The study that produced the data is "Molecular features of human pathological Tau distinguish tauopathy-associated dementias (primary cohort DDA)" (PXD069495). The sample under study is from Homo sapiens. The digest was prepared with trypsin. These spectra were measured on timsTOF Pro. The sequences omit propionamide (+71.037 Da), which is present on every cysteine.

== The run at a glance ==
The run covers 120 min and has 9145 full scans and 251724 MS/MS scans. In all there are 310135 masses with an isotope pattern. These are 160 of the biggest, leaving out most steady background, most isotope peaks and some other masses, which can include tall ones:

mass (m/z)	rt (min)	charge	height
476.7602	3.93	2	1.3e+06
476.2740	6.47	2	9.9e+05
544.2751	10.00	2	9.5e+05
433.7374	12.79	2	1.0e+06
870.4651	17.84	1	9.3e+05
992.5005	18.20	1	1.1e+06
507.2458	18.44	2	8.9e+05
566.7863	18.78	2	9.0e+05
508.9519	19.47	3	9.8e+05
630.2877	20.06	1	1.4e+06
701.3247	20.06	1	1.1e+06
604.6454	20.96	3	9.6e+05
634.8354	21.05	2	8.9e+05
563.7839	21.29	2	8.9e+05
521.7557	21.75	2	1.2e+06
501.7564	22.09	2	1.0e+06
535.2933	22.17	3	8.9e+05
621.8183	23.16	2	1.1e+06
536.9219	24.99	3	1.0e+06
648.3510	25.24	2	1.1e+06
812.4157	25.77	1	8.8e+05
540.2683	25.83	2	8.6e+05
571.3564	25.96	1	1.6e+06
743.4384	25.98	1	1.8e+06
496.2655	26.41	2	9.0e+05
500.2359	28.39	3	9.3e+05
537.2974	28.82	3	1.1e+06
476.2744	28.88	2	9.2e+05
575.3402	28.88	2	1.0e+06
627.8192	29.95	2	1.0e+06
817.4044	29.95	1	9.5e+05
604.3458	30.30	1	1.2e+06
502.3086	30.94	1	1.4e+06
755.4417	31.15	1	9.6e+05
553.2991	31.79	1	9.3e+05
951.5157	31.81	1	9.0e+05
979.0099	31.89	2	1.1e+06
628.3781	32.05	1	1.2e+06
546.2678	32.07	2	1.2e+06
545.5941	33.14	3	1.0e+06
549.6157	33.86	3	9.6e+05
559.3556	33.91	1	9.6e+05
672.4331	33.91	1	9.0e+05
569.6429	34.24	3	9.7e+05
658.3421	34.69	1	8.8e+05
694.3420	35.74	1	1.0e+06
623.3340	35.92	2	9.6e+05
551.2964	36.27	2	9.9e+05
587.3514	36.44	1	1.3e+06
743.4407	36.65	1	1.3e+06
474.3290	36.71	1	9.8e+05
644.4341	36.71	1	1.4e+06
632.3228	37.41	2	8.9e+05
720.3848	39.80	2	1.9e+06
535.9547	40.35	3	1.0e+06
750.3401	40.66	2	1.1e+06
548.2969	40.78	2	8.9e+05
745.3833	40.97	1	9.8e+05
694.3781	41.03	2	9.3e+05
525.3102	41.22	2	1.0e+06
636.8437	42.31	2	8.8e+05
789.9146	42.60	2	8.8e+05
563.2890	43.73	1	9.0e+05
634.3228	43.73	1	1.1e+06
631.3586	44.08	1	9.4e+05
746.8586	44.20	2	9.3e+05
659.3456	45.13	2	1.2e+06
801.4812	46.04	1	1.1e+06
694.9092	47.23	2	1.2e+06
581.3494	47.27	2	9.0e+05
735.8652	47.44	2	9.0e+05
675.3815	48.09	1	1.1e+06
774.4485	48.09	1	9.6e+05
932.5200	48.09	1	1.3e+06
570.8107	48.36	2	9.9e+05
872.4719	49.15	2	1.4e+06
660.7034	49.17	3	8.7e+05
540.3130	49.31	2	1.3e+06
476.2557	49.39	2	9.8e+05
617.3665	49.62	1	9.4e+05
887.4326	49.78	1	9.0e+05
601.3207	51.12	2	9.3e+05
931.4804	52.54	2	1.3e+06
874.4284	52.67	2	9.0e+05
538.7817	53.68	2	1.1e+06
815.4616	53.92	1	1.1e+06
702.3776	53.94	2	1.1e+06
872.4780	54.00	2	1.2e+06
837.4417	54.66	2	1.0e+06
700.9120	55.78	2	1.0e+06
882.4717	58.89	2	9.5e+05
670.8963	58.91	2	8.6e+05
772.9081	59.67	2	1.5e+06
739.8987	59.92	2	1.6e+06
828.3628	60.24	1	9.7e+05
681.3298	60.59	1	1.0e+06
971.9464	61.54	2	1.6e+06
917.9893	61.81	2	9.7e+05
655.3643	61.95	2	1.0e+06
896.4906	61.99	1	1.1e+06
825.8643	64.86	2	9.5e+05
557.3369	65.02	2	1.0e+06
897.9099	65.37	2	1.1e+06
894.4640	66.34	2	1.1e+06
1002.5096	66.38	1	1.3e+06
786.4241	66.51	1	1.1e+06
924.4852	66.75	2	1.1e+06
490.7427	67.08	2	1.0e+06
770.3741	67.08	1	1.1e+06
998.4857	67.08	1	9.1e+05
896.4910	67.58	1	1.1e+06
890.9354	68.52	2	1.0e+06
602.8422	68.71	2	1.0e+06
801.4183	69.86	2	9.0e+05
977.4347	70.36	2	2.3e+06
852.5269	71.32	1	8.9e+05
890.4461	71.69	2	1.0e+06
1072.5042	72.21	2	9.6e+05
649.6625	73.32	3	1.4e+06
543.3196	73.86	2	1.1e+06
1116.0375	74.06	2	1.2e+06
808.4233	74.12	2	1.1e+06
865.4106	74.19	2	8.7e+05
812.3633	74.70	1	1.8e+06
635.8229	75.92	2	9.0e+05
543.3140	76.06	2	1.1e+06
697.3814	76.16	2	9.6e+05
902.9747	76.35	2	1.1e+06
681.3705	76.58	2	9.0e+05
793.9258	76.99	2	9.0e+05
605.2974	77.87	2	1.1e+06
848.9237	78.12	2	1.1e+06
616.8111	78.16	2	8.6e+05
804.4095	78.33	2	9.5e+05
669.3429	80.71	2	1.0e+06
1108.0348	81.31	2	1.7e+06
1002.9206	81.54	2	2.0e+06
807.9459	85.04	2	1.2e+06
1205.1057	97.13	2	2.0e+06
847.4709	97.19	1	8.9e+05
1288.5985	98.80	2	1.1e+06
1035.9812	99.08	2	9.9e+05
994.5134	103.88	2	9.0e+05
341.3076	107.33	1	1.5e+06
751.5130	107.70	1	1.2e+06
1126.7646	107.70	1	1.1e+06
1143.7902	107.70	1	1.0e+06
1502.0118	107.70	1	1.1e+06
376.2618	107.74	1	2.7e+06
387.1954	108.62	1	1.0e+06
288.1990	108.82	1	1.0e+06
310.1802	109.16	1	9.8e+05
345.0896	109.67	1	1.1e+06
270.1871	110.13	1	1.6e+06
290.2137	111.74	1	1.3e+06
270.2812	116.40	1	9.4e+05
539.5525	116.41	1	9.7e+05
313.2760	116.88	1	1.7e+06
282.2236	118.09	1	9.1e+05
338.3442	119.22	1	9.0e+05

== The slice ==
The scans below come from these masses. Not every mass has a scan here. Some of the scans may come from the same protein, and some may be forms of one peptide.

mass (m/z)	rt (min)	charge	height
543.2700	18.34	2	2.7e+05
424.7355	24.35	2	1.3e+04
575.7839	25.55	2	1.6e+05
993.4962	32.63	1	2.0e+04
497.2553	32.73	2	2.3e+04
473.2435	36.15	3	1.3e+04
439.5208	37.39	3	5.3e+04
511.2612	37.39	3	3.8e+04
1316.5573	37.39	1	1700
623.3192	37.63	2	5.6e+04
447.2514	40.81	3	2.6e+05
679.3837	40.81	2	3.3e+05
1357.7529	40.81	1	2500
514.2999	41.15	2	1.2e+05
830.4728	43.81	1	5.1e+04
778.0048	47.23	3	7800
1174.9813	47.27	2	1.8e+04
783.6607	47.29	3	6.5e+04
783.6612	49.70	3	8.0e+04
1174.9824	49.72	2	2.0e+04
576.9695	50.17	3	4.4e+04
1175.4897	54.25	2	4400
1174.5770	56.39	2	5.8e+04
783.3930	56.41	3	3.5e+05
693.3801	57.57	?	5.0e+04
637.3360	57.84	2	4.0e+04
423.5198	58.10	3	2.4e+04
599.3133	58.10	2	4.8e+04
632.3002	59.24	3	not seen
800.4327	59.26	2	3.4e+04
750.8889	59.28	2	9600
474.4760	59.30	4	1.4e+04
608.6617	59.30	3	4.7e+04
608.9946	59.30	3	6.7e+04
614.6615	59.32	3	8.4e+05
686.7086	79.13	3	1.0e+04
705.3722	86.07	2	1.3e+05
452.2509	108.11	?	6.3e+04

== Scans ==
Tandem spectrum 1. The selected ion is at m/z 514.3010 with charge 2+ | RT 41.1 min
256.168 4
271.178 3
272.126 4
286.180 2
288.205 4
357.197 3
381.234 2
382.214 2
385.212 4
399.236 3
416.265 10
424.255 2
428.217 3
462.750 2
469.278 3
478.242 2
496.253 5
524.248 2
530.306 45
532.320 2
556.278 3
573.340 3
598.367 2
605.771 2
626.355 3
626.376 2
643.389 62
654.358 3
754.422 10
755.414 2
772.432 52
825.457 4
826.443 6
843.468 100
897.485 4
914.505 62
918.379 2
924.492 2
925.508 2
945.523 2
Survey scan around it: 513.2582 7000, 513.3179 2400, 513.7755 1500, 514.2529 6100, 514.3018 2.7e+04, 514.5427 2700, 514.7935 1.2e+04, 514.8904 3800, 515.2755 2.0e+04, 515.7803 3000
Putative peptide: LAAELNQLR
Reliability: very high
Ion assignments: y2 +LR (288.205), y3 +Q (416.265), y4 +N (530.306), y5 +L (643.389), y6 +E (772.432), y7 +A (843.468), y8 +A (914.505), b3 +LAA (256.168), b4 +E (385.212), y2-NH3 (271.178), y3-NH3 (399.236), y5-NH3 (626.355), y6-H2O (754.422), y6-NH3 (755.414), y7-H2O (825.457), y7-NH3 (826.443), y8-NH3 (897.485), internal AAE (272.126), internal AELN (428.217), internal LNQL (469.278)

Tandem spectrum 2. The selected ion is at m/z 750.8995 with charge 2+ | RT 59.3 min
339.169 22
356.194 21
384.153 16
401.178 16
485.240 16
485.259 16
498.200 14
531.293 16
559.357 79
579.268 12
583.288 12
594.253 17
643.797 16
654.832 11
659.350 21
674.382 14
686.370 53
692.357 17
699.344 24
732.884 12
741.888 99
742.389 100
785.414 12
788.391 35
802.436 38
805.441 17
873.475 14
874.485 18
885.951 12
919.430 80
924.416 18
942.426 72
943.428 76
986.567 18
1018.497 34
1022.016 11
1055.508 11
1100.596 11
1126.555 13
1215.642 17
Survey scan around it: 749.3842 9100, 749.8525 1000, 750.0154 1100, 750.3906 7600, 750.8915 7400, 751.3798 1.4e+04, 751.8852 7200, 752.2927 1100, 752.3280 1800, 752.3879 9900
Putative peptide: ERDNLAQDLATVR
Reliability: very high
Ion assignments: y5 (559.357), y6 +D (674.382), y7 +Q (802.436), y8 +A (873.475), y9 +L (986.567), y10 +N (1100.596), y11 +D (1215.642), y12++ +R (686.370), b3 +ERD (401.178), b6 +NLA (699.344), b8 +QD (942.426), b9 +L (1055.508), b10 +A (1126.555), y7-NH3 (785.414), b3-NH3 (384.153), b4-NH3 (498.200), b8-H2O (924.416), b12-H2O++ (654.832), prec-H2O++ (741.888), prec-NH3++ (742.389), b8 M+1 (943.428)

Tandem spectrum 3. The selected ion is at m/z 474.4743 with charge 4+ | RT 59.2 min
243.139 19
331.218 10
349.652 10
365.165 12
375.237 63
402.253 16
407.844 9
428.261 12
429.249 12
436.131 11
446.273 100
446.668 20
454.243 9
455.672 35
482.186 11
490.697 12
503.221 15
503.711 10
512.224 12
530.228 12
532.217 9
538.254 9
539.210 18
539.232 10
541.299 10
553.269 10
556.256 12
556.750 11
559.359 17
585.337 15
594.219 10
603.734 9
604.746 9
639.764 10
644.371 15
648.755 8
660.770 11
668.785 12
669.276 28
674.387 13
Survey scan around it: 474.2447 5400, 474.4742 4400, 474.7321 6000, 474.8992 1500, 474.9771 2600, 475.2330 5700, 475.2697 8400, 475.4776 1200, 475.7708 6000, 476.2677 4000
Putative peptide: LEVERDNLAQDLATVR with an iron(III) ion in place of three protons (+52.911 Da) (unlocalised)
Reliability: low
Ion assignments: y3 +TVR (375.237), y4 +A (446.273), y5 +L (559.359), y6 +D (674.387), y4-H2O (428.261), y4-NH3 (429.249)

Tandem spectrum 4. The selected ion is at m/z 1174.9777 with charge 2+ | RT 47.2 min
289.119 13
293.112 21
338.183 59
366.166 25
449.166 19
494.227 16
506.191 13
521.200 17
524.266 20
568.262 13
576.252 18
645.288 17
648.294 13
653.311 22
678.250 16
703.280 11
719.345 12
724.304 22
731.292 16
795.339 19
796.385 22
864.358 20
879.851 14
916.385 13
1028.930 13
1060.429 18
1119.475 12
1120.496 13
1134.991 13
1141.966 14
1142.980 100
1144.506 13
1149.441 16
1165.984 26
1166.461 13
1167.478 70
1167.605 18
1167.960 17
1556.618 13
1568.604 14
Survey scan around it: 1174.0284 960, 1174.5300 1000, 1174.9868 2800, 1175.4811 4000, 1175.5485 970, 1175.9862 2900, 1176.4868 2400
Putative peptide: TQYEAMASSNM(ox)HEAEEWYR
Reliability: high
Ion assignments: y2 +YR (338.183), y3 +W (524.266), y4 +E (653.311), y8 (1119.475), y17++ (1060.429), b6 (724.304), b7 +A (795.339), b8-H2O (864.358), prec-H2O++ (1165.984), prec-NH3++ (1166.461)

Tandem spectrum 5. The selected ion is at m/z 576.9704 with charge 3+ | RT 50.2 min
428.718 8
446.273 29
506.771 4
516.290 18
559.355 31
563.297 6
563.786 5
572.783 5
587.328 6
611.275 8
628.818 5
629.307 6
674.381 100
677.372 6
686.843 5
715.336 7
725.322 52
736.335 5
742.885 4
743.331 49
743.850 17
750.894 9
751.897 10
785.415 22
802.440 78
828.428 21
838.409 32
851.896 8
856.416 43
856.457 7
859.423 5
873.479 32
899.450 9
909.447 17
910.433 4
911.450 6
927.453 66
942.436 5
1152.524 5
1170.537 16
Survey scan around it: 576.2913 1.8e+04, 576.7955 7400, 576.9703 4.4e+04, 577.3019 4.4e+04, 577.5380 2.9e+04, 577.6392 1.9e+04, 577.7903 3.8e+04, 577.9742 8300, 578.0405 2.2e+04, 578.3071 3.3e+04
Relative to scan 2, the neutral mass is about 228.10 Da heavier. Recurring here: that scan's y5, y6, y7 and y8. Shifted by that mass: scan 2's b6 to 927.453 (b8 here), b8 to 1170.537 (b10 here).
Putative peptide: EVERDNLAQDLATVR
Reliability: very high
Ion assignments: y4 (446.273), y5 +L (559.355), y6 +D (674.381), y7 +Q (802.440), y8 +A (873.479), y13++ (750.894), b6 (743.331), b7 +L (856.416), b8 +A (927.453), b10 +QD (1170.537), y7-NH3 (785.415), y8-NH3 (856.457), b5-H2O (611.275), b6-H2O (725.322), b7-H2O (838.409), b8-H2O (909.447), b8-NH3 (910.433), b10-H2O (1152.524), a6 (715.336)

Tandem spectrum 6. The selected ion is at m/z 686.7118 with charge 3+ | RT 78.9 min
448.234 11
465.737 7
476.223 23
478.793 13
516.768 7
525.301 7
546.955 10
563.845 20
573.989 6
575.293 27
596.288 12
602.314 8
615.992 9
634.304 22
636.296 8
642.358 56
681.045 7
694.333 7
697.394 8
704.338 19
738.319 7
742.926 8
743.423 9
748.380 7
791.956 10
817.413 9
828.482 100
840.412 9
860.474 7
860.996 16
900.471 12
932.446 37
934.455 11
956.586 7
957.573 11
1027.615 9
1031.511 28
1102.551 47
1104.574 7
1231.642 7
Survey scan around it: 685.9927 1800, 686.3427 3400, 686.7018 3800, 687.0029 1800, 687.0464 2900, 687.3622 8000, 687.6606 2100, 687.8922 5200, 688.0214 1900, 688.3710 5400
Putative peptide: (pyro)-QQVHVELDVAKPDLTAALK
Reliability: very high
Ion assignments: y8 (828.482), y9++ +K (478.793), y10 +A (1027.615), y11++ +V (563.845), y15++ (791.956), y16+++ +H (573.989), b4 (476.223), b5 +V (575.293), b6 +E (704.338), b7 +L (817.413), b8 +D (932.446), b9 +V (1031.511), b10 +A (1102.551)

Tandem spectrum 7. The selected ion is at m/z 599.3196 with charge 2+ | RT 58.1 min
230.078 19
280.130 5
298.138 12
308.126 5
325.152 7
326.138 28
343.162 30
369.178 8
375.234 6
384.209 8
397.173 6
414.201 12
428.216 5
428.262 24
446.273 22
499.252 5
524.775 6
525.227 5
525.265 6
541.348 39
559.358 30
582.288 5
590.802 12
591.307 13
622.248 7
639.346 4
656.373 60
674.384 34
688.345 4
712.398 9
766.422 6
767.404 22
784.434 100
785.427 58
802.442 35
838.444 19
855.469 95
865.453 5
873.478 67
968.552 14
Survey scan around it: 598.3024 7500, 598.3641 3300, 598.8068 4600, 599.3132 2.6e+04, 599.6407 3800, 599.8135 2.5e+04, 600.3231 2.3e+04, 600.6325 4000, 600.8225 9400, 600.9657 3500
Putative peptide: DNLAQD(-h2o)LATVR
Reliability: high
Ion assignments: y3 +TVR (375.234), y4 +A (446.273), y5 +L (559.358), y6 +D(-h2o) (656.373), y7 +Q (784.434), y8 +A (855.469), y9 +L (968.552), b2 +DN (230.078), b3 +L (343.162), b4 +A (414.201), y4-H2O (428.262), y5-H2O (541.348), y6-NH3 (639.346), y7-H2O (766.422), y7-NH3 (767.404), y7-NH3++ (384.209), y8-NH3 (838.444), b3-H2O (325.152), b3-NH3 (326.138), b4-NH3 (397.173), b5-NH3 (525.227), b6-NH3 (622.248), prec-NH3++ (590.802), prec-NH3++ M+1 (591.307)

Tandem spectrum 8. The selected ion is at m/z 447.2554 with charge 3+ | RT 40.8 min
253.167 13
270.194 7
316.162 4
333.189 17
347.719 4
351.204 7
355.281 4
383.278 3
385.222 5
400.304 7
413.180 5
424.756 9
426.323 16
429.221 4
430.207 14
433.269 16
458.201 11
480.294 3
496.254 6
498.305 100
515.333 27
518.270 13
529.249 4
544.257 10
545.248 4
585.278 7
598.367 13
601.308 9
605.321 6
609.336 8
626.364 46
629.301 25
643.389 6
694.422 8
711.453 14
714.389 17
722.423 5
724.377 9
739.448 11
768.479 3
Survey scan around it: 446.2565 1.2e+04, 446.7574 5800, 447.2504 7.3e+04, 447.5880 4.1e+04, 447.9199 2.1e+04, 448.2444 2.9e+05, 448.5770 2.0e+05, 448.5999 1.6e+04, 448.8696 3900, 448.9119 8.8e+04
Putative peptide: LRLDQLT(-h2o)ANSAR
Reliability: high
Ion assignments: y3 +SAR (333.189), y5 +AN (518.270), y6 +T(-h2o) (601.308), y7 +L (714.389), b2 +LR (270.194), b3 +L (383.278), b4 +D (498.305), b5 +Q (626.364), b6 +L (739.448), y3-NH3 (316.162), y4-H2O (429.221), y4-NH3 (430.207), y11-NH3++ (605.321), b2-NH3 (253.167), b4-H2O (480.294), b5-NH3 (609.336), b6-NH3 (722.423), a3 (355.281), a5 (598.367), a6 (711.453), internal RLD (385.222)

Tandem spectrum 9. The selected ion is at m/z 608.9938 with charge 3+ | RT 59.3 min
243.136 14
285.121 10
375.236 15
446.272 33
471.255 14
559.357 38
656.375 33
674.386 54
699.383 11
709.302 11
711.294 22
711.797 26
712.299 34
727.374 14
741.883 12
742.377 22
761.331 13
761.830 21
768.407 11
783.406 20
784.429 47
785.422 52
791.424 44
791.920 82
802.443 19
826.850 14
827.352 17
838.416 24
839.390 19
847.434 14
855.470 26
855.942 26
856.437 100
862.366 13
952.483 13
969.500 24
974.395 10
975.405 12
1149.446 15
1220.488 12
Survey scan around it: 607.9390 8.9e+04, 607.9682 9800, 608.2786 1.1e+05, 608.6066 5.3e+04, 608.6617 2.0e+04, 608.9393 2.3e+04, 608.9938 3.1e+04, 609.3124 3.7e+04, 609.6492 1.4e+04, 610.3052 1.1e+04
Compared with scan 5, this peptide measures about 96.07 Da heavier. Shared peaks include that scan's y4, y5, y6 and y7. Moved by the same mass: that scan's b6 to 839.390 (b7 here), b7 to 952.483 (b8 here).
Putative peptide: LEVERDN(-nh3)LAQDLATVR
Reliability: moderate
Ion assignments: y3 +TVR (375.236), y4 +A (446.272), y5 +L (559.357), y6 +D (674.386), y7 +Q (802.443), y14++ (791.920), y15++ +E (856.437), b2 +LE (243.136), b6 (742.377), b7 +N(-nh3) (839.390), b8 +L (952.483), y6-H2O (656.375), y7-H2O (784.429), y7-NH3 (785.422), y8-H2O (855.470), y14-NH3++ (783.406), y15-H2O++ (847.434)

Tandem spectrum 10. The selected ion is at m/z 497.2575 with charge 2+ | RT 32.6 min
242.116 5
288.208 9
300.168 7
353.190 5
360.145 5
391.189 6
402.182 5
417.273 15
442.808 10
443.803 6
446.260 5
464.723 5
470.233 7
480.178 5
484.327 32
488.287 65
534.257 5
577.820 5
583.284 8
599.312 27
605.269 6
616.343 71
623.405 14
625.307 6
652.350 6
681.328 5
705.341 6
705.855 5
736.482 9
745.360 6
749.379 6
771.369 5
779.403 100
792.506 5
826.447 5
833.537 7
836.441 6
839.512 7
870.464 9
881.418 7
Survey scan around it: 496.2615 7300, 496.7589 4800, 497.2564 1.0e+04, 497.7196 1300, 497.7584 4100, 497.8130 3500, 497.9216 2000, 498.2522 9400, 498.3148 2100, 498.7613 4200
Putative peptide: DVYQAELR
Reliability: very high
Ion assignments: y2 +LR (288.208), y4 +AE (488.287), y5 +Q (616.343), y6 +Y (779.403), y5-NH3 (599.312)

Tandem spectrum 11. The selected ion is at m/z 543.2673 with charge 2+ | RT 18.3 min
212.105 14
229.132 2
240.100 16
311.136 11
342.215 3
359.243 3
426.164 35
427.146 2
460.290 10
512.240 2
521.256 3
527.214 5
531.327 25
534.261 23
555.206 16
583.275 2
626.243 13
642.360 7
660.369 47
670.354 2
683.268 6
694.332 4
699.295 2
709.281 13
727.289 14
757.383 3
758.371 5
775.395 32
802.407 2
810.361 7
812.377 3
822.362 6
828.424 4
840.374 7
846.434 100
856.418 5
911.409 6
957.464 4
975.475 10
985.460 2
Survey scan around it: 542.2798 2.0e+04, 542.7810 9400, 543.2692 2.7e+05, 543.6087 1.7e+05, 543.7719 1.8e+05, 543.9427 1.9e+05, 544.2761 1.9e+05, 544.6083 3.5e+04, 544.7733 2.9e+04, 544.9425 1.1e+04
Putative peptide: QE(-h2o)ADEATLAR
Reliability: moderate
Ion assignments: y3 +LAR (359.243), y4 +T (460.290), y5 +A (531.327), y6 +E (660.369), y7 +D (775.395), y8 +A (846.434), y9 +E(-h2o) (957.464), b2 +QE(-h2o) (240.100), b3 +A (311.136), b4 +D (426.164), b5 +E (555.206), b6 +A (626.243), b7 +T (727.289), b8 +L (840.374), b9 +A (911.409), y2-NH3 (229.132), y3-NH3 (342.215), y6-H2O (642.360), y7-H2O (757.383), y7-NH3 (758.371), y8-H2O (828.424), b7-H2O (709.281), b8-H2O (822.362), a2 (212.105), a5 (527.214), a7 (699.295), a8 (812.377), prec-H2O++ (534.261), internal E(-h2o)ADE (427.146)

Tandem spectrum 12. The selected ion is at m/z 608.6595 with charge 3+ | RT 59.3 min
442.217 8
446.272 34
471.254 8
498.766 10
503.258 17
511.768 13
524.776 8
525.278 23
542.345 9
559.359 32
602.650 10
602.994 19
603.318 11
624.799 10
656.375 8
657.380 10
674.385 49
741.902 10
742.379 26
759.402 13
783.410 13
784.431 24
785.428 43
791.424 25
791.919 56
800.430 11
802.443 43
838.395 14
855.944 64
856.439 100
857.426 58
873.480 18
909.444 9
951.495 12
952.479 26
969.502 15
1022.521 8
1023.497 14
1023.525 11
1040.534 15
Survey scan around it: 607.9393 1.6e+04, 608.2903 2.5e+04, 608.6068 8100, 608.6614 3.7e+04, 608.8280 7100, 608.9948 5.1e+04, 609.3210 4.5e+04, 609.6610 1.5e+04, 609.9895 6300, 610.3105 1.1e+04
Putative peptide: LEVERD(-h2o)NLAQDLATVR
Reliability: low
Other possibilities: LEVE(-h2o)RDNLAQDLATVR [very low]; LE(-h2o)VERDNLAQDLATVR [very low]
Ion assignments for the leading candidate: y4 (446.272), y5 +L (559.359), y6 +D (674.385), y7 +Q (802.443), y8 +A (873.480), y14++ (791.424), y15++ +E (855.944), b8 (951.495), b9 +A (1022.521), b9++ (511.768), y6-H2O (656.375), y7-H2O (784.431), y7-NH3 (785.428), b9-NH3++ (503.258), b11-NH3++ (624.799), prec-H2O+++ (602.650), y15++ M+1 (856.439)

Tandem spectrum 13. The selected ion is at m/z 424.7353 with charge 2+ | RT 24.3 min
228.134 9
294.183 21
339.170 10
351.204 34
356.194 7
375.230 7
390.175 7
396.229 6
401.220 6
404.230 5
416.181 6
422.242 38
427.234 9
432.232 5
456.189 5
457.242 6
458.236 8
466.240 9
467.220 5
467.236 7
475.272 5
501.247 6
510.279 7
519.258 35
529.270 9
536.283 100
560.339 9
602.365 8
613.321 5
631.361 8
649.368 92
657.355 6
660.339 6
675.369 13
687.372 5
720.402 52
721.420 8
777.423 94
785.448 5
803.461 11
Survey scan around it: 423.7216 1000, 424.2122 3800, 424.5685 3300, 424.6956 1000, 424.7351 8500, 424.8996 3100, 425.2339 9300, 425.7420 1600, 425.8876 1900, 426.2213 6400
Putative peptide: AGALNAGFK
Reliability: very high
Ion assignments: y2 +FK (294.183), y3 +G (351.204), y4 +A (422.242), y5 +N (536.283), y6 +L (649.368), y7 +A (720.402), y8 +G (777.423), b5 (427.234), y4-H2O (404.230), y5-NH3 (519.258), internal LN (228.134), internal GALN (356.194)

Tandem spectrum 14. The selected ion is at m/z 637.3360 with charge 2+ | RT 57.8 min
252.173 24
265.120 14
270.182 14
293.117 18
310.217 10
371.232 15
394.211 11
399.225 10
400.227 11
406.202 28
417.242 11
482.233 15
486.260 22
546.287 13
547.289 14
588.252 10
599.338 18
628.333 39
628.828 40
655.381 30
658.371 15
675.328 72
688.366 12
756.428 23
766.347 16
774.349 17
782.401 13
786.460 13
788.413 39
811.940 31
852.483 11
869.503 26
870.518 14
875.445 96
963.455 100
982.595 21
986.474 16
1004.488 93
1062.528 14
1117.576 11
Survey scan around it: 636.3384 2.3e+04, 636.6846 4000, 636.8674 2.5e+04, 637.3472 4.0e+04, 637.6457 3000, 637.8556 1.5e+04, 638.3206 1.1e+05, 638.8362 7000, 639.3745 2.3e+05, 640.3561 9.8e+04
Putative peptide: K(fo)IESLEEEIR
Reliability: moderate
Other possibilities: (fo)-KIESLEEEIR [very low]
Ion assignments for the leading candidate: y3 +EIR (417.242), y4 +E (546.287), y5 +E (675.328), y6 +L (788.413), y7 +S (875.445), y8 +E (1004.488), y9 +I (1117.576), b2 +K(fo)I (270.182), b3 +E (399.225), b4 +S (486.260), b5 +L (599.338), b8 +EEE (986.474), b2-H2O (252.173), a3 (371.232), prec-H2O++ (628.333), prec-NH3++ (628.828)

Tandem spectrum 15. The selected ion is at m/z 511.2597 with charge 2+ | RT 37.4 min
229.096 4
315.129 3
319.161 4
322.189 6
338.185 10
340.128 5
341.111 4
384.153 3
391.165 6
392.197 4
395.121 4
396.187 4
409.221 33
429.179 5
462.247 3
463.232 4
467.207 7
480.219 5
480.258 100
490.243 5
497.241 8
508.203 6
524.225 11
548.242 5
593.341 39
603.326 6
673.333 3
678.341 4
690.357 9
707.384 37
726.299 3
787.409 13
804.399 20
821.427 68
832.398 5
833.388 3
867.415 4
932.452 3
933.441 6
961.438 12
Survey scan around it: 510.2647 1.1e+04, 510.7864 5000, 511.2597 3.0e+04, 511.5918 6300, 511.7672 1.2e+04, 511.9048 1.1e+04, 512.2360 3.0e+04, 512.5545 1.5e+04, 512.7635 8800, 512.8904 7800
Putative peptide: AENNLAAYR
Reliability: very high
Ion assignments: y2 +YR (338.185), y3 +A (409.221), y4 +A (480.258), y5 +L (593.341), y6 +N (707.384), y7 +N (821.427), b3 +AEN (315.129), b4 +N (429.179), y3-NH3 (392.197), y4-H2O (462.247), y4-NH3 (463.232), y6-NH3 (690.357), y7-NH3 (804.399), y8-H2O (932.452), y8-NH3 (933.441), internal NN (229.096)

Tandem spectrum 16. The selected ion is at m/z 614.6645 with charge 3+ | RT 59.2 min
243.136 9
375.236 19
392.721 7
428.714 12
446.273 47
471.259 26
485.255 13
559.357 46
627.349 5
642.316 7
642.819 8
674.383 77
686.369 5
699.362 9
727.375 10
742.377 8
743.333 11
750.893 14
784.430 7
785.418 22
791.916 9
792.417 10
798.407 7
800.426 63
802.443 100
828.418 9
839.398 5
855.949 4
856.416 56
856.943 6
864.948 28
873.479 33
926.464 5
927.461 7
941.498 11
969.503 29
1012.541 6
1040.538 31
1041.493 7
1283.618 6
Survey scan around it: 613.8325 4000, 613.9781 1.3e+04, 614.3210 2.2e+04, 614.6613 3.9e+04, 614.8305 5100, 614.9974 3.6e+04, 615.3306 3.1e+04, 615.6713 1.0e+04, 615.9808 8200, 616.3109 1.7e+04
Against scan 5, this peptide measures about 113.08 Da heavier. The peaks in common include scan 5's y4, y5, y6, y7, y8 and y13++. Moved by the same mass: that scan's b6 to 856.416 (b7 here), b7 to 969.503 (b8 here), b8 to 1040.538 (b9 here), b10 to 1283.618 (b11 here).
Putative peptide: LEVERDNLAQDLATVR
Reliability: very high
Ion assignments: y3 +TVR (375.236), y4 +A (446.273), y5 +L (559.357), y6 +D (674.383), y7 +Q (802.443), y8 +A (873.479), y12++ (686.369), y13++ +E (750.893), y14++ +V (800.426), y15++ +E (864.948), b2 +LE (243.136), b5 +VER (627.349), b6 +D (742.377), b7 +N (856.416), b7++ (428.714), b8 +L (969.503), b8++ (485.255), b9 +A (1040.538), b11 +QD (1283.618), b11++ (642.316), y7-H2O (784.430), y7-NH3 (785.418), y7-H2O++ (392.721), y14-NH3++ (791.916), y15-H2O++ (855.949), b7-NH3 (839.398), a7 (828.418), a9 (1012.541), b11++ M+1 (642.819), y14-NH3++ M+1 (792.417)

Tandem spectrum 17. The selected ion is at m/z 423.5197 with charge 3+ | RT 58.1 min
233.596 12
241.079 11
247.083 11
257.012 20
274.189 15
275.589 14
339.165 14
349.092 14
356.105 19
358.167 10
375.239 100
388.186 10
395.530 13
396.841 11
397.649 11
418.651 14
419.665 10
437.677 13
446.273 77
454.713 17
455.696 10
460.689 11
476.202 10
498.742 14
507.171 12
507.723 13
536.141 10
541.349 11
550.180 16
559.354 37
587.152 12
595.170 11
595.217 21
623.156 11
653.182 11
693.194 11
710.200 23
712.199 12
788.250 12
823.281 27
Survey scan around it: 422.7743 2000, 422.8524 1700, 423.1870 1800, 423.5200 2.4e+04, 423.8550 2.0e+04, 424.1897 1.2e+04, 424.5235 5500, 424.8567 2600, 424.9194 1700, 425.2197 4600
Relative to scan 7, this peptide measures about 70.91 Da heavier. The peaks in common include that scan's y3, y4 and y5.
Putative peptide: DNLAQDLATVR, carrying an iron(III) ion in place of three protons (+52.911 Da) at an undetermined site
Reliability: high
Ion assignments: y2 +VR (274.189), y3 +T (375.239), y4 +A (446.273), y5 +L (559.354), b5 (595.170), b6 +D (710.200), b7 +L (823.281), y5-H2O (541.349)

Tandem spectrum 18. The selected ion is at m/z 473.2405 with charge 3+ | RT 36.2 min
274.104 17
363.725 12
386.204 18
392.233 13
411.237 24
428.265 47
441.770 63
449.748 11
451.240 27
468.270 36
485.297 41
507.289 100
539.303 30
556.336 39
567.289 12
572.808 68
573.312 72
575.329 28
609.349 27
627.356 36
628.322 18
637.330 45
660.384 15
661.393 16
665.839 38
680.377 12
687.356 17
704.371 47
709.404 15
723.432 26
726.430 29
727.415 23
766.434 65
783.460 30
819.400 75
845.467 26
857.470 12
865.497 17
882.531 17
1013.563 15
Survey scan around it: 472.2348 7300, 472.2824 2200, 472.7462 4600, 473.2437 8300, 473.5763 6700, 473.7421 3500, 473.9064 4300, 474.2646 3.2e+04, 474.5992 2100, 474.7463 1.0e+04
Putative peptide: SGEMMVGGLAPGRR
Reliability: very high
Ion assignments: y4 (485.297), y5 +A (556.336), y7 +GL (726.430), y7++ (363.725), y8 +G (783.460), y8++ (392.233), y9 +V (882.531), y9++ (441.770), y10 +M (1013.563), y10++ (507.289), y11++ +M (572.808), y12++ +E (637.330), y13++ +G (665.839), b3 +SGE (274.104), y4-NH3 (468.270), y5-NH3 (539.303), y7-NH3 (709.404), y8-NH3 (766.434), y9-NH3 (865.497), y12-H2O++ (628.322), y11++ M+1 (573.312)

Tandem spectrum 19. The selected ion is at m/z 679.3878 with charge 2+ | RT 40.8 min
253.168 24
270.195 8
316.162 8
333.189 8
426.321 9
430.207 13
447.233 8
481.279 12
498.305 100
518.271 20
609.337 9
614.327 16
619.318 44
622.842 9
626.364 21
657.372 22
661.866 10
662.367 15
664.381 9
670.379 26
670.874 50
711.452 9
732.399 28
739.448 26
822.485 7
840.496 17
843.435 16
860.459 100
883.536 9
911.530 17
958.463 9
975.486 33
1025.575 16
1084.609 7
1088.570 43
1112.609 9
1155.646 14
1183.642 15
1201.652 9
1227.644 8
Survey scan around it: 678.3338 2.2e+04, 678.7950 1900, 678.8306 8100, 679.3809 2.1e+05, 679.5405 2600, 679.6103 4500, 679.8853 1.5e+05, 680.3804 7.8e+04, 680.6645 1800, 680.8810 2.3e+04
Compared with scan 8, the neutral mass is about 18.02 Da heavier. Recurring here: that scan's b2, b4, b5, b6, y3 and y5. Shifted by that mass: scan 8's y6 to 619.318, y7 to 732.399.
Putative peptide: LRLDQLTANSAR
Reliability: very high
Ion assignments: y3 +SAR (333.189), y4 +N (447.233), y5 +A (518.271), y6 +T (619.318), y7 +L (732.399), y8 +Q (860.459), y9 +D (975.486), y10 +L (1088.570), y11++ +R (622.842), b2 +LR (270.195), b4 +LD (498.305), b5 +Q (626.364), b6 +L (739.448), b7 +T (840.496), b8 +A (911.530), b9 +N (1025.575), b10 +S (1112.609), b11 +A (1183.642), y3-NH3 (316.162), y4-NH3 (430.207), y8-NH3 (843.435), y9-NH3 (958.463), y11-NH3 (1227.644), y11-NH3++ (614.327), b2-NH3 (253.168), b4-NH3 (481.279), b5-NH3 (609.337), b7-H2O (822.485), a6 (711.452), a8 (883.536), a10 (1084.609), a11 (1155.646), prec-H2O++ (670.379), prec-NH3++ (670.874)

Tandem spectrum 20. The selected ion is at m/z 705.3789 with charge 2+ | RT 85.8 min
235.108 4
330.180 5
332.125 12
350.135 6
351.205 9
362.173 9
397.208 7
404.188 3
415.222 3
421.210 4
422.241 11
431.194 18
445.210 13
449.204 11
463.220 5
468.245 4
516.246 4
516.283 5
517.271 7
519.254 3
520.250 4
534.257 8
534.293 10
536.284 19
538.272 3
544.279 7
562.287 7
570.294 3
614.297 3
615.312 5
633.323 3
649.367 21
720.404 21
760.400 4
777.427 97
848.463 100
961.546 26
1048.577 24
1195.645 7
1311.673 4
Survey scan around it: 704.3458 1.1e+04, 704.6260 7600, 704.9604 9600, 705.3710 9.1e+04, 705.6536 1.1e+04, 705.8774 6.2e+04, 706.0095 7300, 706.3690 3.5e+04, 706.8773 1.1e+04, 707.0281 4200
Compared with scan 13, this peptide measures about 561.29 Da heavier. The peaks in common include that scan's y3, y4, y5, y6, y7 and y8.
Putative peptide: VDFSLAGALNAGFK
Reliability: very high
Ion assignments: y3 +GFK (351.205), y4 +A (422.241), y5 +N (536.284), y6 +L (649.367), y7 +A (720.404), y8 +G (777.427), y9 +A (848.463), y10 +L (961.546), y11 +S (1048.577), y12 +F (1195.645), b3 +VDF (362.173), b4 +S (449.204), b5 +L (562.287), b6 +A (633.323), y5-NH3 (519.254), y8-NH3 (760.400), y11-NH3++ (516.283), b4-H2O (431.194), b5-H2O (544.279), b6-H2O (615.312), a4 (421.210), a5 (534.293), internal FS (235.108), internal DFS-H2O (332.125), internal DFS (350.135), internal DFSL (463.220)

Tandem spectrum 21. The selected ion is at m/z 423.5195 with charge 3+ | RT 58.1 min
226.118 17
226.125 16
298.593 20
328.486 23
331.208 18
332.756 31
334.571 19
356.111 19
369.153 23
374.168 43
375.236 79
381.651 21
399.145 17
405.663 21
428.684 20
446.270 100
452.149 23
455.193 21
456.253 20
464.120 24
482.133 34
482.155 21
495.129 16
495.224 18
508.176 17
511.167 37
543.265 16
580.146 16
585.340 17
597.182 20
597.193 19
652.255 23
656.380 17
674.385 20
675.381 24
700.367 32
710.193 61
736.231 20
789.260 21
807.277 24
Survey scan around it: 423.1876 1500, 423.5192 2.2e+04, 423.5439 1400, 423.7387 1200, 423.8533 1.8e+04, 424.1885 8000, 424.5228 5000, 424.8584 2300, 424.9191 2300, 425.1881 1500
Putative peptide: DNLAQDLATVR with an iron(III) ion in place of three protons (+52.911 Da) (unlocalised)
Reliability: low
Ion assignments: y3 +TVR (375.236), y4 +A (446.270), y6 +DL (674.385), b6 (710.193), y6-H2O (656.380)

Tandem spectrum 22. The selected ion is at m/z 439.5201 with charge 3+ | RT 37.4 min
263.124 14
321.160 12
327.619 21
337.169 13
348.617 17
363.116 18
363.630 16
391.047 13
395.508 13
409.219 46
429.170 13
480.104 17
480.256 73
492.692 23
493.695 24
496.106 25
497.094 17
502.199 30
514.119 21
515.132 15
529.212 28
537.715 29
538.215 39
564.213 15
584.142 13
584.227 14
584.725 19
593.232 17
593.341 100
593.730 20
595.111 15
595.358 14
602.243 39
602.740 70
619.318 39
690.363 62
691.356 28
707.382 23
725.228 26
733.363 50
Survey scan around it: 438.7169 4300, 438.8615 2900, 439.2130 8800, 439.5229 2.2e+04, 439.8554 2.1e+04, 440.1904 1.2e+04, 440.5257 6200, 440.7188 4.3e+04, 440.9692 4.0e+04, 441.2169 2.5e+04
Relative to scan 15, the neutral mass is about 295.03 Da heavier. The two peak together, so the shorter may have broken off the longer in the ion source. Shared peaks include scan 15's y3, y4, y5 and y6.
Putative peptide: LEAENNLAAYR + an iron(III) ion in place of three protons (+52.911 Da) (site open)
Reliability: high
Ion assignments: y3 +AYR (409.219), y4 +A (480.256), y5 +L (593.341), y6 +N (707.382), y8++ +E(fe)N (502.199), y9++ +A (537.715), y10++ +E (602.243), y2-NH3 (321.160), y6-NH3 (690.363), y10-H2O++ (593.232), y10-NH3++ (593.730)

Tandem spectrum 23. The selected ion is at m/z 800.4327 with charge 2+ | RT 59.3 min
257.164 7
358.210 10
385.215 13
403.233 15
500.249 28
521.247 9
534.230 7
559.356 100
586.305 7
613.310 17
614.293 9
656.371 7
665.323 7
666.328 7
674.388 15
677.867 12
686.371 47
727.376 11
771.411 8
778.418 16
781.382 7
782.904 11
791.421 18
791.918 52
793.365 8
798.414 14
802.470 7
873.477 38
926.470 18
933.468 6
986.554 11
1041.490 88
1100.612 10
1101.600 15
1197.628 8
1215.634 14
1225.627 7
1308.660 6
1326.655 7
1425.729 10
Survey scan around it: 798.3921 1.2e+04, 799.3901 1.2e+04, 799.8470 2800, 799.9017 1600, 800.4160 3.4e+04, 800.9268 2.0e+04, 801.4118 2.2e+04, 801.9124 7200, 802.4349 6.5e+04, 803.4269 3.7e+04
Relative to scan 2, this peptide measures about 99.07 Da heavier. The peaks in common include scan 2's y5, y6, y8, y9, y10, y11 and y12++. Moved by the same mass: that scan's b3 to 500.249 (b4 here), b6 to 798.414 (b7 here), b8 to 1041.490 (b9 here), b10 to 1225.627 (b11 here).
Putative peptide: VERDNLAQDLATVR
Reliability: very high
Ion assignments: y5 (559.356), y6 +D (674.388), y8 +AQ (873.477), y9 +L (986.554), y10 +N (1100.612), y11 +D (1215.634), y12++ +R (686.371), b3 +VER (385.215), b4 +D (500.249), b5 +N (614.293), b6 +L (727.376), b7 +A (798.414), b8 +Q (926.470), b9 +D (1041.490), b9++ (521.247), b11 +LA (1225.627), b11++ (613.310), b12 +T (1326.655), b13 +V (1425.729), y2-NH3 (257.164), y3-NH3 (358.210), y6-H2O (656.371), y11-H2O (1197.628), y12-NH3++ (677.867), b7-NH3 (781.382), b12-H2O (1308.660), prec-H2O++ (791.421), prec-NH3++ (791.918)

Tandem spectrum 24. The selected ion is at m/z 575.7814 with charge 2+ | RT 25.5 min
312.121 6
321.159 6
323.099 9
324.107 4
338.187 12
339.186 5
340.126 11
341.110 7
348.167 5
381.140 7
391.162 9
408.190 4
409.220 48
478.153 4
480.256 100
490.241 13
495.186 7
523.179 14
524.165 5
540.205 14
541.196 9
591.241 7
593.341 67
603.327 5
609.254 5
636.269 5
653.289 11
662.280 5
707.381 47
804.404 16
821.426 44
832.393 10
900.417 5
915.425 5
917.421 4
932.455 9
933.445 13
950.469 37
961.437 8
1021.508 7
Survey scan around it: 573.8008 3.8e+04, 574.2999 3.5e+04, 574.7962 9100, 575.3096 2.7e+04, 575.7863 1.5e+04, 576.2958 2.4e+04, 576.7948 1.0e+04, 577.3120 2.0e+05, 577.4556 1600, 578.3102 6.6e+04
Relative to scan 15, this peptide measures about 129.04 Da heavier. Shared peaks include scan 15's y3, y4, y5, y6 and y7.
Putative peptide: EAENNLAAYR
Reliability: very high
Ion assignments: y3 +AYR (409.220), y4 +A (480.256), y5 +L (593.341), y6 +N (707.381), y7 +N (821.426), y8 +E (950.469), y9 +A (1021.508), y2-NH3 (321.159), y7-NH3 (804.404), y8-H2O (932.455), y8-NH3 (933.445), b3-H2O (312.121), b5-H2O (540.205), b6-H2O (653.289)

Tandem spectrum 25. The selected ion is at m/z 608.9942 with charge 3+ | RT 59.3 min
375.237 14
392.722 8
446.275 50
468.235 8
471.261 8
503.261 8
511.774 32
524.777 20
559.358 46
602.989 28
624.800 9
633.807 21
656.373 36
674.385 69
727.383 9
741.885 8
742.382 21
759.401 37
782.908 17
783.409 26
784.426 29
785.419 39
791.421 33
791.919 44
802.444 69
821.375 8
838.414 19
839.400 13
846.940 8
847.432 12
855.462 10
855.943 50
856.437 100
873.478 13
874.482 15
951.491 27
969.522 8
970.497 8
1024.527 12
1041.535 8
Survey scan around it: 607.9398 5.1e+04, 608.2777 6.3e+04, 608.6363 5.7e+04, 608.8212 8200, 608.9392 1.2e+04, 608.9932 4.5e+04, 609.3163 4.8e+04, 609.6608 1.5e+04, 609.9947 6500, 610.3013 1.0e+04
Compared with scan 16, this peptide measures about 17.01 Da lighter. Shared peaks include scan 16's b6, y3, y4, y5, y6, y7 and y8. Moved by the same mass, divided by the ion's charge: scan 16's b7 to 839.400, b11++ to 633.807, y14++ to 791.919, y15++ to 856.437.
Putative peptide: LEVERDN(-nh3)LAQDLATVR
Reliability: moderate
Ion assignments: y3 +TVR (375.237), y4 +A (446.275), y5 +L (559.358), y6 +D (674.385), y7 +Q (802.444), y8 +A (873.478), y14++ (791.919), y15++ +E (856.437), b6 (742.382), b7 +N(-nh3) (839.400), b11++ (633.807), y6-H2O (656.373), y7-H2O (784.426), y7-NH3 (785.419), y7-H2O++ (392.722), y8-H2O (855.462), y14-H2O++ (782.908), y14-NH3++ (783.409), y15-H2O++ (847.432), b7-H2O (821.375), b8-NH3++ (468.235), b9-H2O++ (503.261), b11-H2O++ (624.800), prec-H2O+++ (602.989), y8 M+1 (874.482)

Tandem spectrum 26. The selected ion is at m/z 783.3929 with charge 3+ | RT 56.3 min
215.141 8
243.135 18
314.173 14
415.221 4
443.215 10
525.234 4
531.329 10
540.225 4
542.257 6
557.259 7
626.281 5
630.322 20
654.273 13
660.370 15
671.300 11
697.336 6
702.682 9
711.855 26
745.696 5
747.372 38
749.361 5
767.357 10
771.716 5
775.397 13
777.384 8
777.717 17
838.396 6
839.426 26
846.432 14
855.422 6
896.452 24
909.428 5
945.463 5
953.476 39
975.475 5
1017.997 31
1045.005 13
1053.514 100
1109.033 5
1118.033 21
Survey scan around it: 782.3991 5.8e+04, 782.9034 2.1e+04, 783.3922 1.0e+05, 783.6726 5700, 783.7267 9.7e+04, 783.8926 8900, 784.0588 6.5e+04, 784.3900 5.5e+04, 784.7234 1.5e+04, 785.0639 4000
Compared with scan 22, the neutral mass is about 1031.62 Da heavier. Shifted by that mass, divided by the ion's charge: scan 22's y8++ to 1017.997 (y18++ here), y9++ to 1053.514 (y19++ here), y10++ to 1118.033 (y20++ here).
Putative peptide: LEAENNLAAYRQEADEATLAR
Reliability: very high
Ion assignments: y5 (531.329), y6 +E (660.370), y7 +D (775.397), y8 +A (846.432), y9 +E (975.475), y11++ +RQ (630.322), y12++ +Y (711.855), y13++ +A (747.372), y15++ +LA (839.426), y16++ +N (896.452), y17++ +N (953.476), y18++ +E (1017.997), y19++ +A (1053.514), y19+++ (702.682), y20++ +E (1118.033), y20+++ (745.696), b2 +LE (243.135), b3 +A (314.173), b4 +E (443.215), b5 +N (557.259), b6 +N (671.300), b8 +LA (855.422), b16++ (909.428), y19-NH3++ (1045.005), y20-H2O++ (1109.033), b5-NH3 (540.225), b6-NH3 (654.273), b7-NH3 (767.357), b8-NH3 (838.396), a2 (215.141), a4 (415.221), prec-H2O+++ (777.384), prec-NH3+++ (777.717)

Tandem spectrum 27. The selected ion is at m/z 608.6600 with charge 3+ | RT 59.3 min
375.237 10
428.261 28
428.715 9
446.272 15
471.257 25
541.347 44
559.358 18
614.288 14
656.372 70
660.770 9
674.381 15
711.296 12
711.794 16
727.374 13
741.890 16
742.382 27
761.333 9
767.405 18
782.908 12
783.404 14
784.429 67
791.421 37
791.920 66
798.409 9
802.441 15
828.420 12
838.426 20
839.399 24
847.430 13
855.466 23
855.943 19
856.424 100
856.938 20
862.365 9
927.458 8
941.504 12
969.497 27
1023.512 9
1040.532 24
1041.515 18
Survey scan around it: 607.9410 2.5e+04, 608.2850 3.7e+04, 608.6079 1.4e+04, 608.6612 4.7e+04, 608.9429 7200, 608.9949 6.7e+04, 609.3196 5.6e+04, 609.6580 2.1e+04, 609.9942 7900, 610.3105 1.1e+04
Relative to scan 16, this peptide measures about 18.01 Da lighter. Shared peaks include that scan's b6, b7, b7++, b8, b9, y3, y4 and y5. Shifted by that mass, divided by the ion's charge: scan 16's y6 to 656.372, y7 to 784.429, y8 to 855.466, y13++ to 741.890, y14++ to 791.421.
Putative peptide: LEVERDNLAQD(-h2o)LATVR
Reliability: moderate
Other possibilities: LEVERDNLAQDLAT(-h2o)VR [very low]
Ion assignments for the leading candidate: y3 +TVR (375.237), y4 +A (446.272), y5 +L (559.358), y6 +D(-h2o) (656.372), y7 +Q (784.429), y8 +A (855.466), y13++ (741.890), y14++ +V (791.421), y15++ +E (855.943), b6 (742.382), b7 +N (856.424), b7++ (428.715), b8 +L (969.497), b9 +A (1040.532), y4-H2O (428.261), y5-H2O (541.347), y7-NH3 (767.405), y8-NH3 (838.426), y14-NH3++ (782.908), y15-NH3++ (847.430), b7-NH3 (839.399), b9-NH3 (1023.512), a7 (828.420), a8 (941.504), y14-NH3++ M+1 (783.404), y14++ M+1 (791.920)

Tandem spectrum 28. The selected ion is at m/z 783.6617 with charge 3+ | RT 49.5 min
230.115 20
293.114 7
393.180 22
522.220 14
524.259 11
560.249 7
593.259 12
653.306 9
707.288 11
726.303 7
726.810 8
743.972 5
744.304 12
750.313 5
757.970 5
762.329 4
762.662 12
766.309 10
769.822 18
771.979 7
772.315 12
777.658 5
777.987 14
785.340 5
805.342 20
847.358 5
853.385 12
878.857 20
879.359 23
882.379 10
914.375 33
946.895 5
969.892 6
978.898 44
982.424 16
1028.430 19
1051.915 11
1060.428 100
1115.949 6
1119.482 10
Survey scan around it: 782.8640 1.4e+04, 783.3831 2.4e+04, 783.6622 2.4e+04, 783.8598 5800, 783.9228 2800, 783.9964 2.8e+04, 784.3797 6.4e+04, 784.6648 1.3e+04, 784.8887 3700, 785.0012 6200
Same neutral mass as scan 4, in a different charge state, but 2 min later. A modification may sit on another residue here, which would move the fragments between the two sites. The peaks in common include scan 4's y3, y4, y8 and y17++.
Putative peptide: TQYEAM(ox)ASSNMHEAEEWYR
Reliability: very high
Ion assignments: y3 +WYR (524.259), y4 +E (653.306), y6 +AE (853.385), y7 +E (982.424), y8 +H (1119.482), y8++ (560.249), y11++ +SNM (726.303), y12++ +S (769.822), y13++ +A (805.342), y14++ +M(ox) (878.857), y15++ +A (914.375), y16++ +E (978.898), y17++ +Y (1060.428), y17+++ (707.288), b2 +TQ (230.115), b3 +Y (393.180), b4 +E (522.220), b5 +A (593.259), y15-CH4SO++ (882.379), y16-CH4SO++ (946.895), y16-H2O++ (969.892), y17-CH4SO++ (1028.430), y17-NH3++ (1051.915), y18-NH3++ (1115.949), prec-CH4SO+++ (762.329), prec-H2O+++ (777.658), prec-NH3+++ (777.987), internal YE (293.114), y11++ M+1 (726.810), y14++ M+1 (879.359)

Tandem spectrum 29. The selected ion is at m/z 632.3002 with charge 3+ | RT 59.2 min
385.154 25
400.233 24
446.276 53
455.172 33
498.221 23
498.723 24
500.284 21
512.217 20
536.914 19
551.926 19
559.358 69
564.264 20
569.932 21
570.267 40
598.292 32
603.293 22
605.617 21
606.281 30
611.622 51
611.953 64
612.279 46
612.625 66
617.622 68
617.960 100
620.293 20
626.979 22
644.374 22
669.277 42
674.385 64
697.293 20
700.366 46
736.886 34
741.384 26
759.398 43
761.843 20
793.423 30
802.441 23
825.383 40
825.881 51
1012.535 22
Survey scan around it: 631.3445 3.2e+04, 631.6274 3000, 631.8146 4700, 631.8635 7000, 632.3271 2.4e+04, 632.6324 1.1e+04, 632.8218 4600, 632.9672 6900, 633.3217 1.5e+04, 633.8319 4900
Putative peptide: LEVERDNLAQDLATVR with an iron(III) ion in place of three protons (+52.911 Da) (unlocalised)
Reliability: low
Ion assignments: y4 (446.276), y5 +L (559.358), y6 +D (674.385), y7 +Q (802.441), b7++ (455.172)

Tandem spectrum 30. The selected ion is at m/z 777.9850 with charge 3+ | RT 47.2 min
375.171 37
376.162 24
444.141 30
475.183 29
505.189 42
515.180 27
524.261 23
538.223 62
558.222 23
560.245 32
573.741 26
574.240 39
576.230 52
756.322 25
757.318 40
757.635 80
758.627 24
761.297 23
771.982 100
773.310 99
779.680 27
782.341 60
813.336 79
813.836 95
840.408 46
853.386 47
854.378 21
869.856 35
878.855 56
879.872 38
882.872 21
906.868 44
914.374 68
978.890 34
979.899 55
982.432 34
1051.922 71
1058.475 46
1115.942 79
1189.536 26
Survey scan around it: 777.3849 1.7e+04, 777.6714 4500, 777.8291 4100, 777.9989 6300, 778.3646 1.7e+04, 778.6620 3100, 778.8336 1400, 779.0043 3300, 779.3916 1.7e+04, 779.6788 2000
Against scan 28, the neutral mass is about 17.03 Da lighter. Recurring here: that scan's y3, y6, y7, y8++, y14++, y15++ and y16++. Moved by the same mass: scan 28's b4 to 505.189, b5 to 576.230.
Putative peptide: TQ(-nh3)YEAMASSNM(ox)HEAEEWYR
Reliability: moderate
Ion assignments: y3 +WYR (524.261), y5 +EE (782.341), y6 +A (853.386), y7 +E (982.432), y8++ +H (560.245), y13++ (813.336), y14++ +M (878.855), y15++ +A (914.374), y16++ +E (978.890), y18++ +Q(-nh3)Y (1115.942), b4 (505.189), b5 +A (576.230), y14-H2O++ (869.856), y17-NH3++ (1051.922), b5-H2O (558.222), prec-H2O+++ (771.982), internal Q(-nh3)YEA (475.183), y13++ M+1 (813.836)

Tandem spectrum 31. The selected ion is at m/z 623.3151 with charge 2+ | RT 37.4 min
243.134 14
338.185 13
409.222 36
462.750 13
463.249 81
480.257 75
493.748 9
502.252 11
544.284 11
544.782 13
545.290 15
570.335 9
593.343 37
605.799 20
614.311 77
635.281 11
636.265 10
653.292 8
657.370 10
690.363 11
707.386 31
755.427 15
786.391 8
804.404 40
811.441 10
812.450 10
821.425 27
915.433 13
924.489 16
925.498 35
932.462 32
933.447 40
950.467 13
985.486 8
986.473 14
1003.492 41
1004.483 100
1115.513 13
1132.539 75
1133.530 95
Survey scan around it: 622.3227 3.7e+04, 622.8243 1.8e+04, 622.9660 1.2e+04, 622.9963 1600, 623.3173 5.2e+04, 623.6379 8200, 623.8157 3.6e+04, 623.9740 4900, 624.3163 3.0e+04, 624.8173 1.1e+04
Relative to scan 22, this peptide measures about 70.92 Da lighter. Shared peaks include scan 22's y3, y4, y5 and y6. Moved by the same mass, divided by the ion's charge: scan 22's y9++ to 502.252.
Putative peptide: LEAE(-h2o)NNLAAYR
Reliability: high
Ion assignments: y2 +YR (338.185), y3 +A (409.222), y4 +A (480.257), y5 +L (593.343), y6 +N (707.386), y7 +N (821.425), y8 +E(-h2o) (932.462), y9 +A (1003.492), y9++ (502.252), y10 +E (1132.539), b2 +LE (243.134), b6 (653.292), y6-NH3 (690.363), y7-NH3 (804.404), y8-NH3 (915.433), y9-H2O (985.486), y9-NH3 (986.473), y9-NH3++ (493.748), y10-NH3 (1115.513), b6-H2O (635.281), b6-NH3 (636.265), prec-H2O++ (614.311)

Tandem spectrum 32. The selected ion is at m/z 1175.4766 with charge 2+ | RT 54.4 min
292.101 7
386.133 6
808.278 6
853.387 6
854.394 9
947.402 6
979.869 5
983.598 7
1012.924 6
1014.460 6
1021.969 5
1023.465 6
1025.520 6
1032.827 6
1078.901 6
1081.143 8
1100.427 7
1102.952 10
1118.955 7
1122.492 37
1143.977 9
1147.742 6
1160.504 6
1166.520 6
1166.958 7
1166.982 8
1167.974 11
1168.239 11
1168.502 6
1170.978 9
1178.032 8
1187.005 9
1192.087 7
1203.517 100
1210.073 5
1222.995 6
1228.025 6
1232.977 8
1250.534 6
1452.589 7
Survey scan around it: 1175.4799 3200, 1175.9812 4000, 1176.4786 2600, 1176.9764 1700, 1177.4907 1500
Putative peptide: TQYEAM(ox)ASSN(deam)MHEAEEWYR
Reliability: very low
Ion assignments: y6 (853.387), y9 +MHE (1250.534), y11 +SN(deam) (1452.589), b10 (1100.427), prec-NH3++ (1166.958)

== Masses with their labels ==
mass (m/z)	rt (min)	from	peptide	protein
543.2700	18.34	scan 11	QE(-h2o)ADEATLAR (uncertain)	GFAP, if the peptide is right
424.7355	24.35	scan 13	AGALNAGFK	GFAP
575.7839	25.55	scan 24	EAENNLAAYR	GFAP
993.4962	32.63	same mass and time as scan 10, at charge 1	DVYQAELR	GFAP
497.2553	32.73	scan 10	DVYQAELR	GFAP
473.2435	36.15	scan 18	SGEMMVGGLAPGRR	GFAP
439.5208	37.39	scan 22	LEAENNLAAYR, carrying an iron(III) ion in place of three protons (+52.911 Da) at an undetermined site	GFAP
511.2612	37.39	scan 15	AENNLAAYR	GFAP
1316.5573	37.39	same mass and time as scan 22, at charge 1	LEAENNLAAYR with an iron(III) ion in place of three protons (+52.911 Da) (unlocalised)	GFAP
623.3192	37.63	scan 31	LEAE(-h2o)NNLAAYR	GFAP
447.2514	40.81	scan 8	LRLDQLT(-h2o)ANSAR	GFAP
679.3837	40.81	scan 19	LRLDQLTANSAR	GFAP
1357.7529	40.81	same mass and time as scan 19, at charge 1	LRLDQLTANSAR	GFAP
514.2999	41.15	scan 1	LAAELNQLR	GFAP
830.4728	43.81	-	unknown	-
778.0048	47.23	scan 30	TQ(-nh3)YEAMASSNM(ox)HEAEEWYR (uncertain)	GFAP, if the peptide is right
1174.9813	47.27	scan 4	TQYEAMASSNM(ox)HEAEEWYR	GFAP
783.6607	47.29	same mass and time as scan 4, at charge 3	TQYEAMASSNM(ox)HEAEEWYR	GFAP
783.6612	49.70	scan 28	TQYEAM(ox)ASSNMHEAEEWYR	GFAP
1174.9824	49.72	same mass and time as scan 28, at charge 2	TQYEAM(ox)ASSNMHEAEEWYR	GFAP
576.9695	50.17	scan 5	EVERDNLAQDLATVR	GFAP
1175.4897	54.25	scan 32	TQYEAM(ox)ASSN(deam)MHEAEEWYR (only a guess)	GFAP, if the peptide is right
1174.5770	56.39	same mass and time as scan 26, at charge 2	LEAENNLAAYRQEADEATLAR	GFAP
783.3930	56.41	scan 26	LEAENNLAAYRQEADEATLAR	GFAP
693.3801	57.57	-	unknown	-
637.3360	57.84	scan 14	K(fo)IESLEEEIR (site uncertain)	GFAP
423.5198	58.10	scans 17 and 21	DNLAQDLATVR with an iron(III) ion in place of three protons (+52.911 Da) (unlocalised)	GFAP
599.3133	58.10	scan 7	DNLAQD(-h2o)LATVR	GFAP
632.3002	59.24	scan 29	LEVERDNLAQDLATVR + an iron(III) ion in place of three protons (+52.911 Da) (site open) (only a guess)	GFAP, if the peptide is right
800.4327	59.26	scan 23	VERDNLAQDLATVR	GFAP
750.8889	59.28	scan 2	ERDNLAQDLATVR	GFAP
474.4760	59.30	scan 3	LEVERDNLAQDLATVR + an iron(III) ion in place of three protons (+52.911 Da) (site open) (only a guess)	GFAP, if the peptide is right
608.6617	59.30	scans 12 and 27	LEVERDNLAQD(-h2o)LATVR (site uncertain)	GFAP
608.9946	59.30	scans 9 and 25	LEVERDN(-nh3)LAQDLATVR (uncertain)	GFAP, if the peptide is right
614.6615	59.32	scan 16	LEVERDNLAQDLATVR	GFAP
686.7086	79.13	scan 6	(pyro)-QQVHVELDVAKPDLTAALK	GFAP
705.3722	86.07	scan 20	VDFSLAGALNAGFK	GFAP
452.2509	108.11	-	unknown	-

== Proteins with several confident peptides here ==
- Scans 1, 2, 4, 5, 6, 7, 8, 10, 12, 13, 14, 15, 16, 17, 18, 19, 20, 22, 23, 24, 26, 27, 28 and 31: 18 peptides of Glial fibrillary acidic protein (GFAP, P14136). These scans cover residues 17-30, 50-63, 97-105, 114-121, 125-152, 163-183, 189-198, 218-236 and 240-258 of its 432 residues. Scans 3, 9, 11, 21, 25, 29, 30 and 32 may belong here too.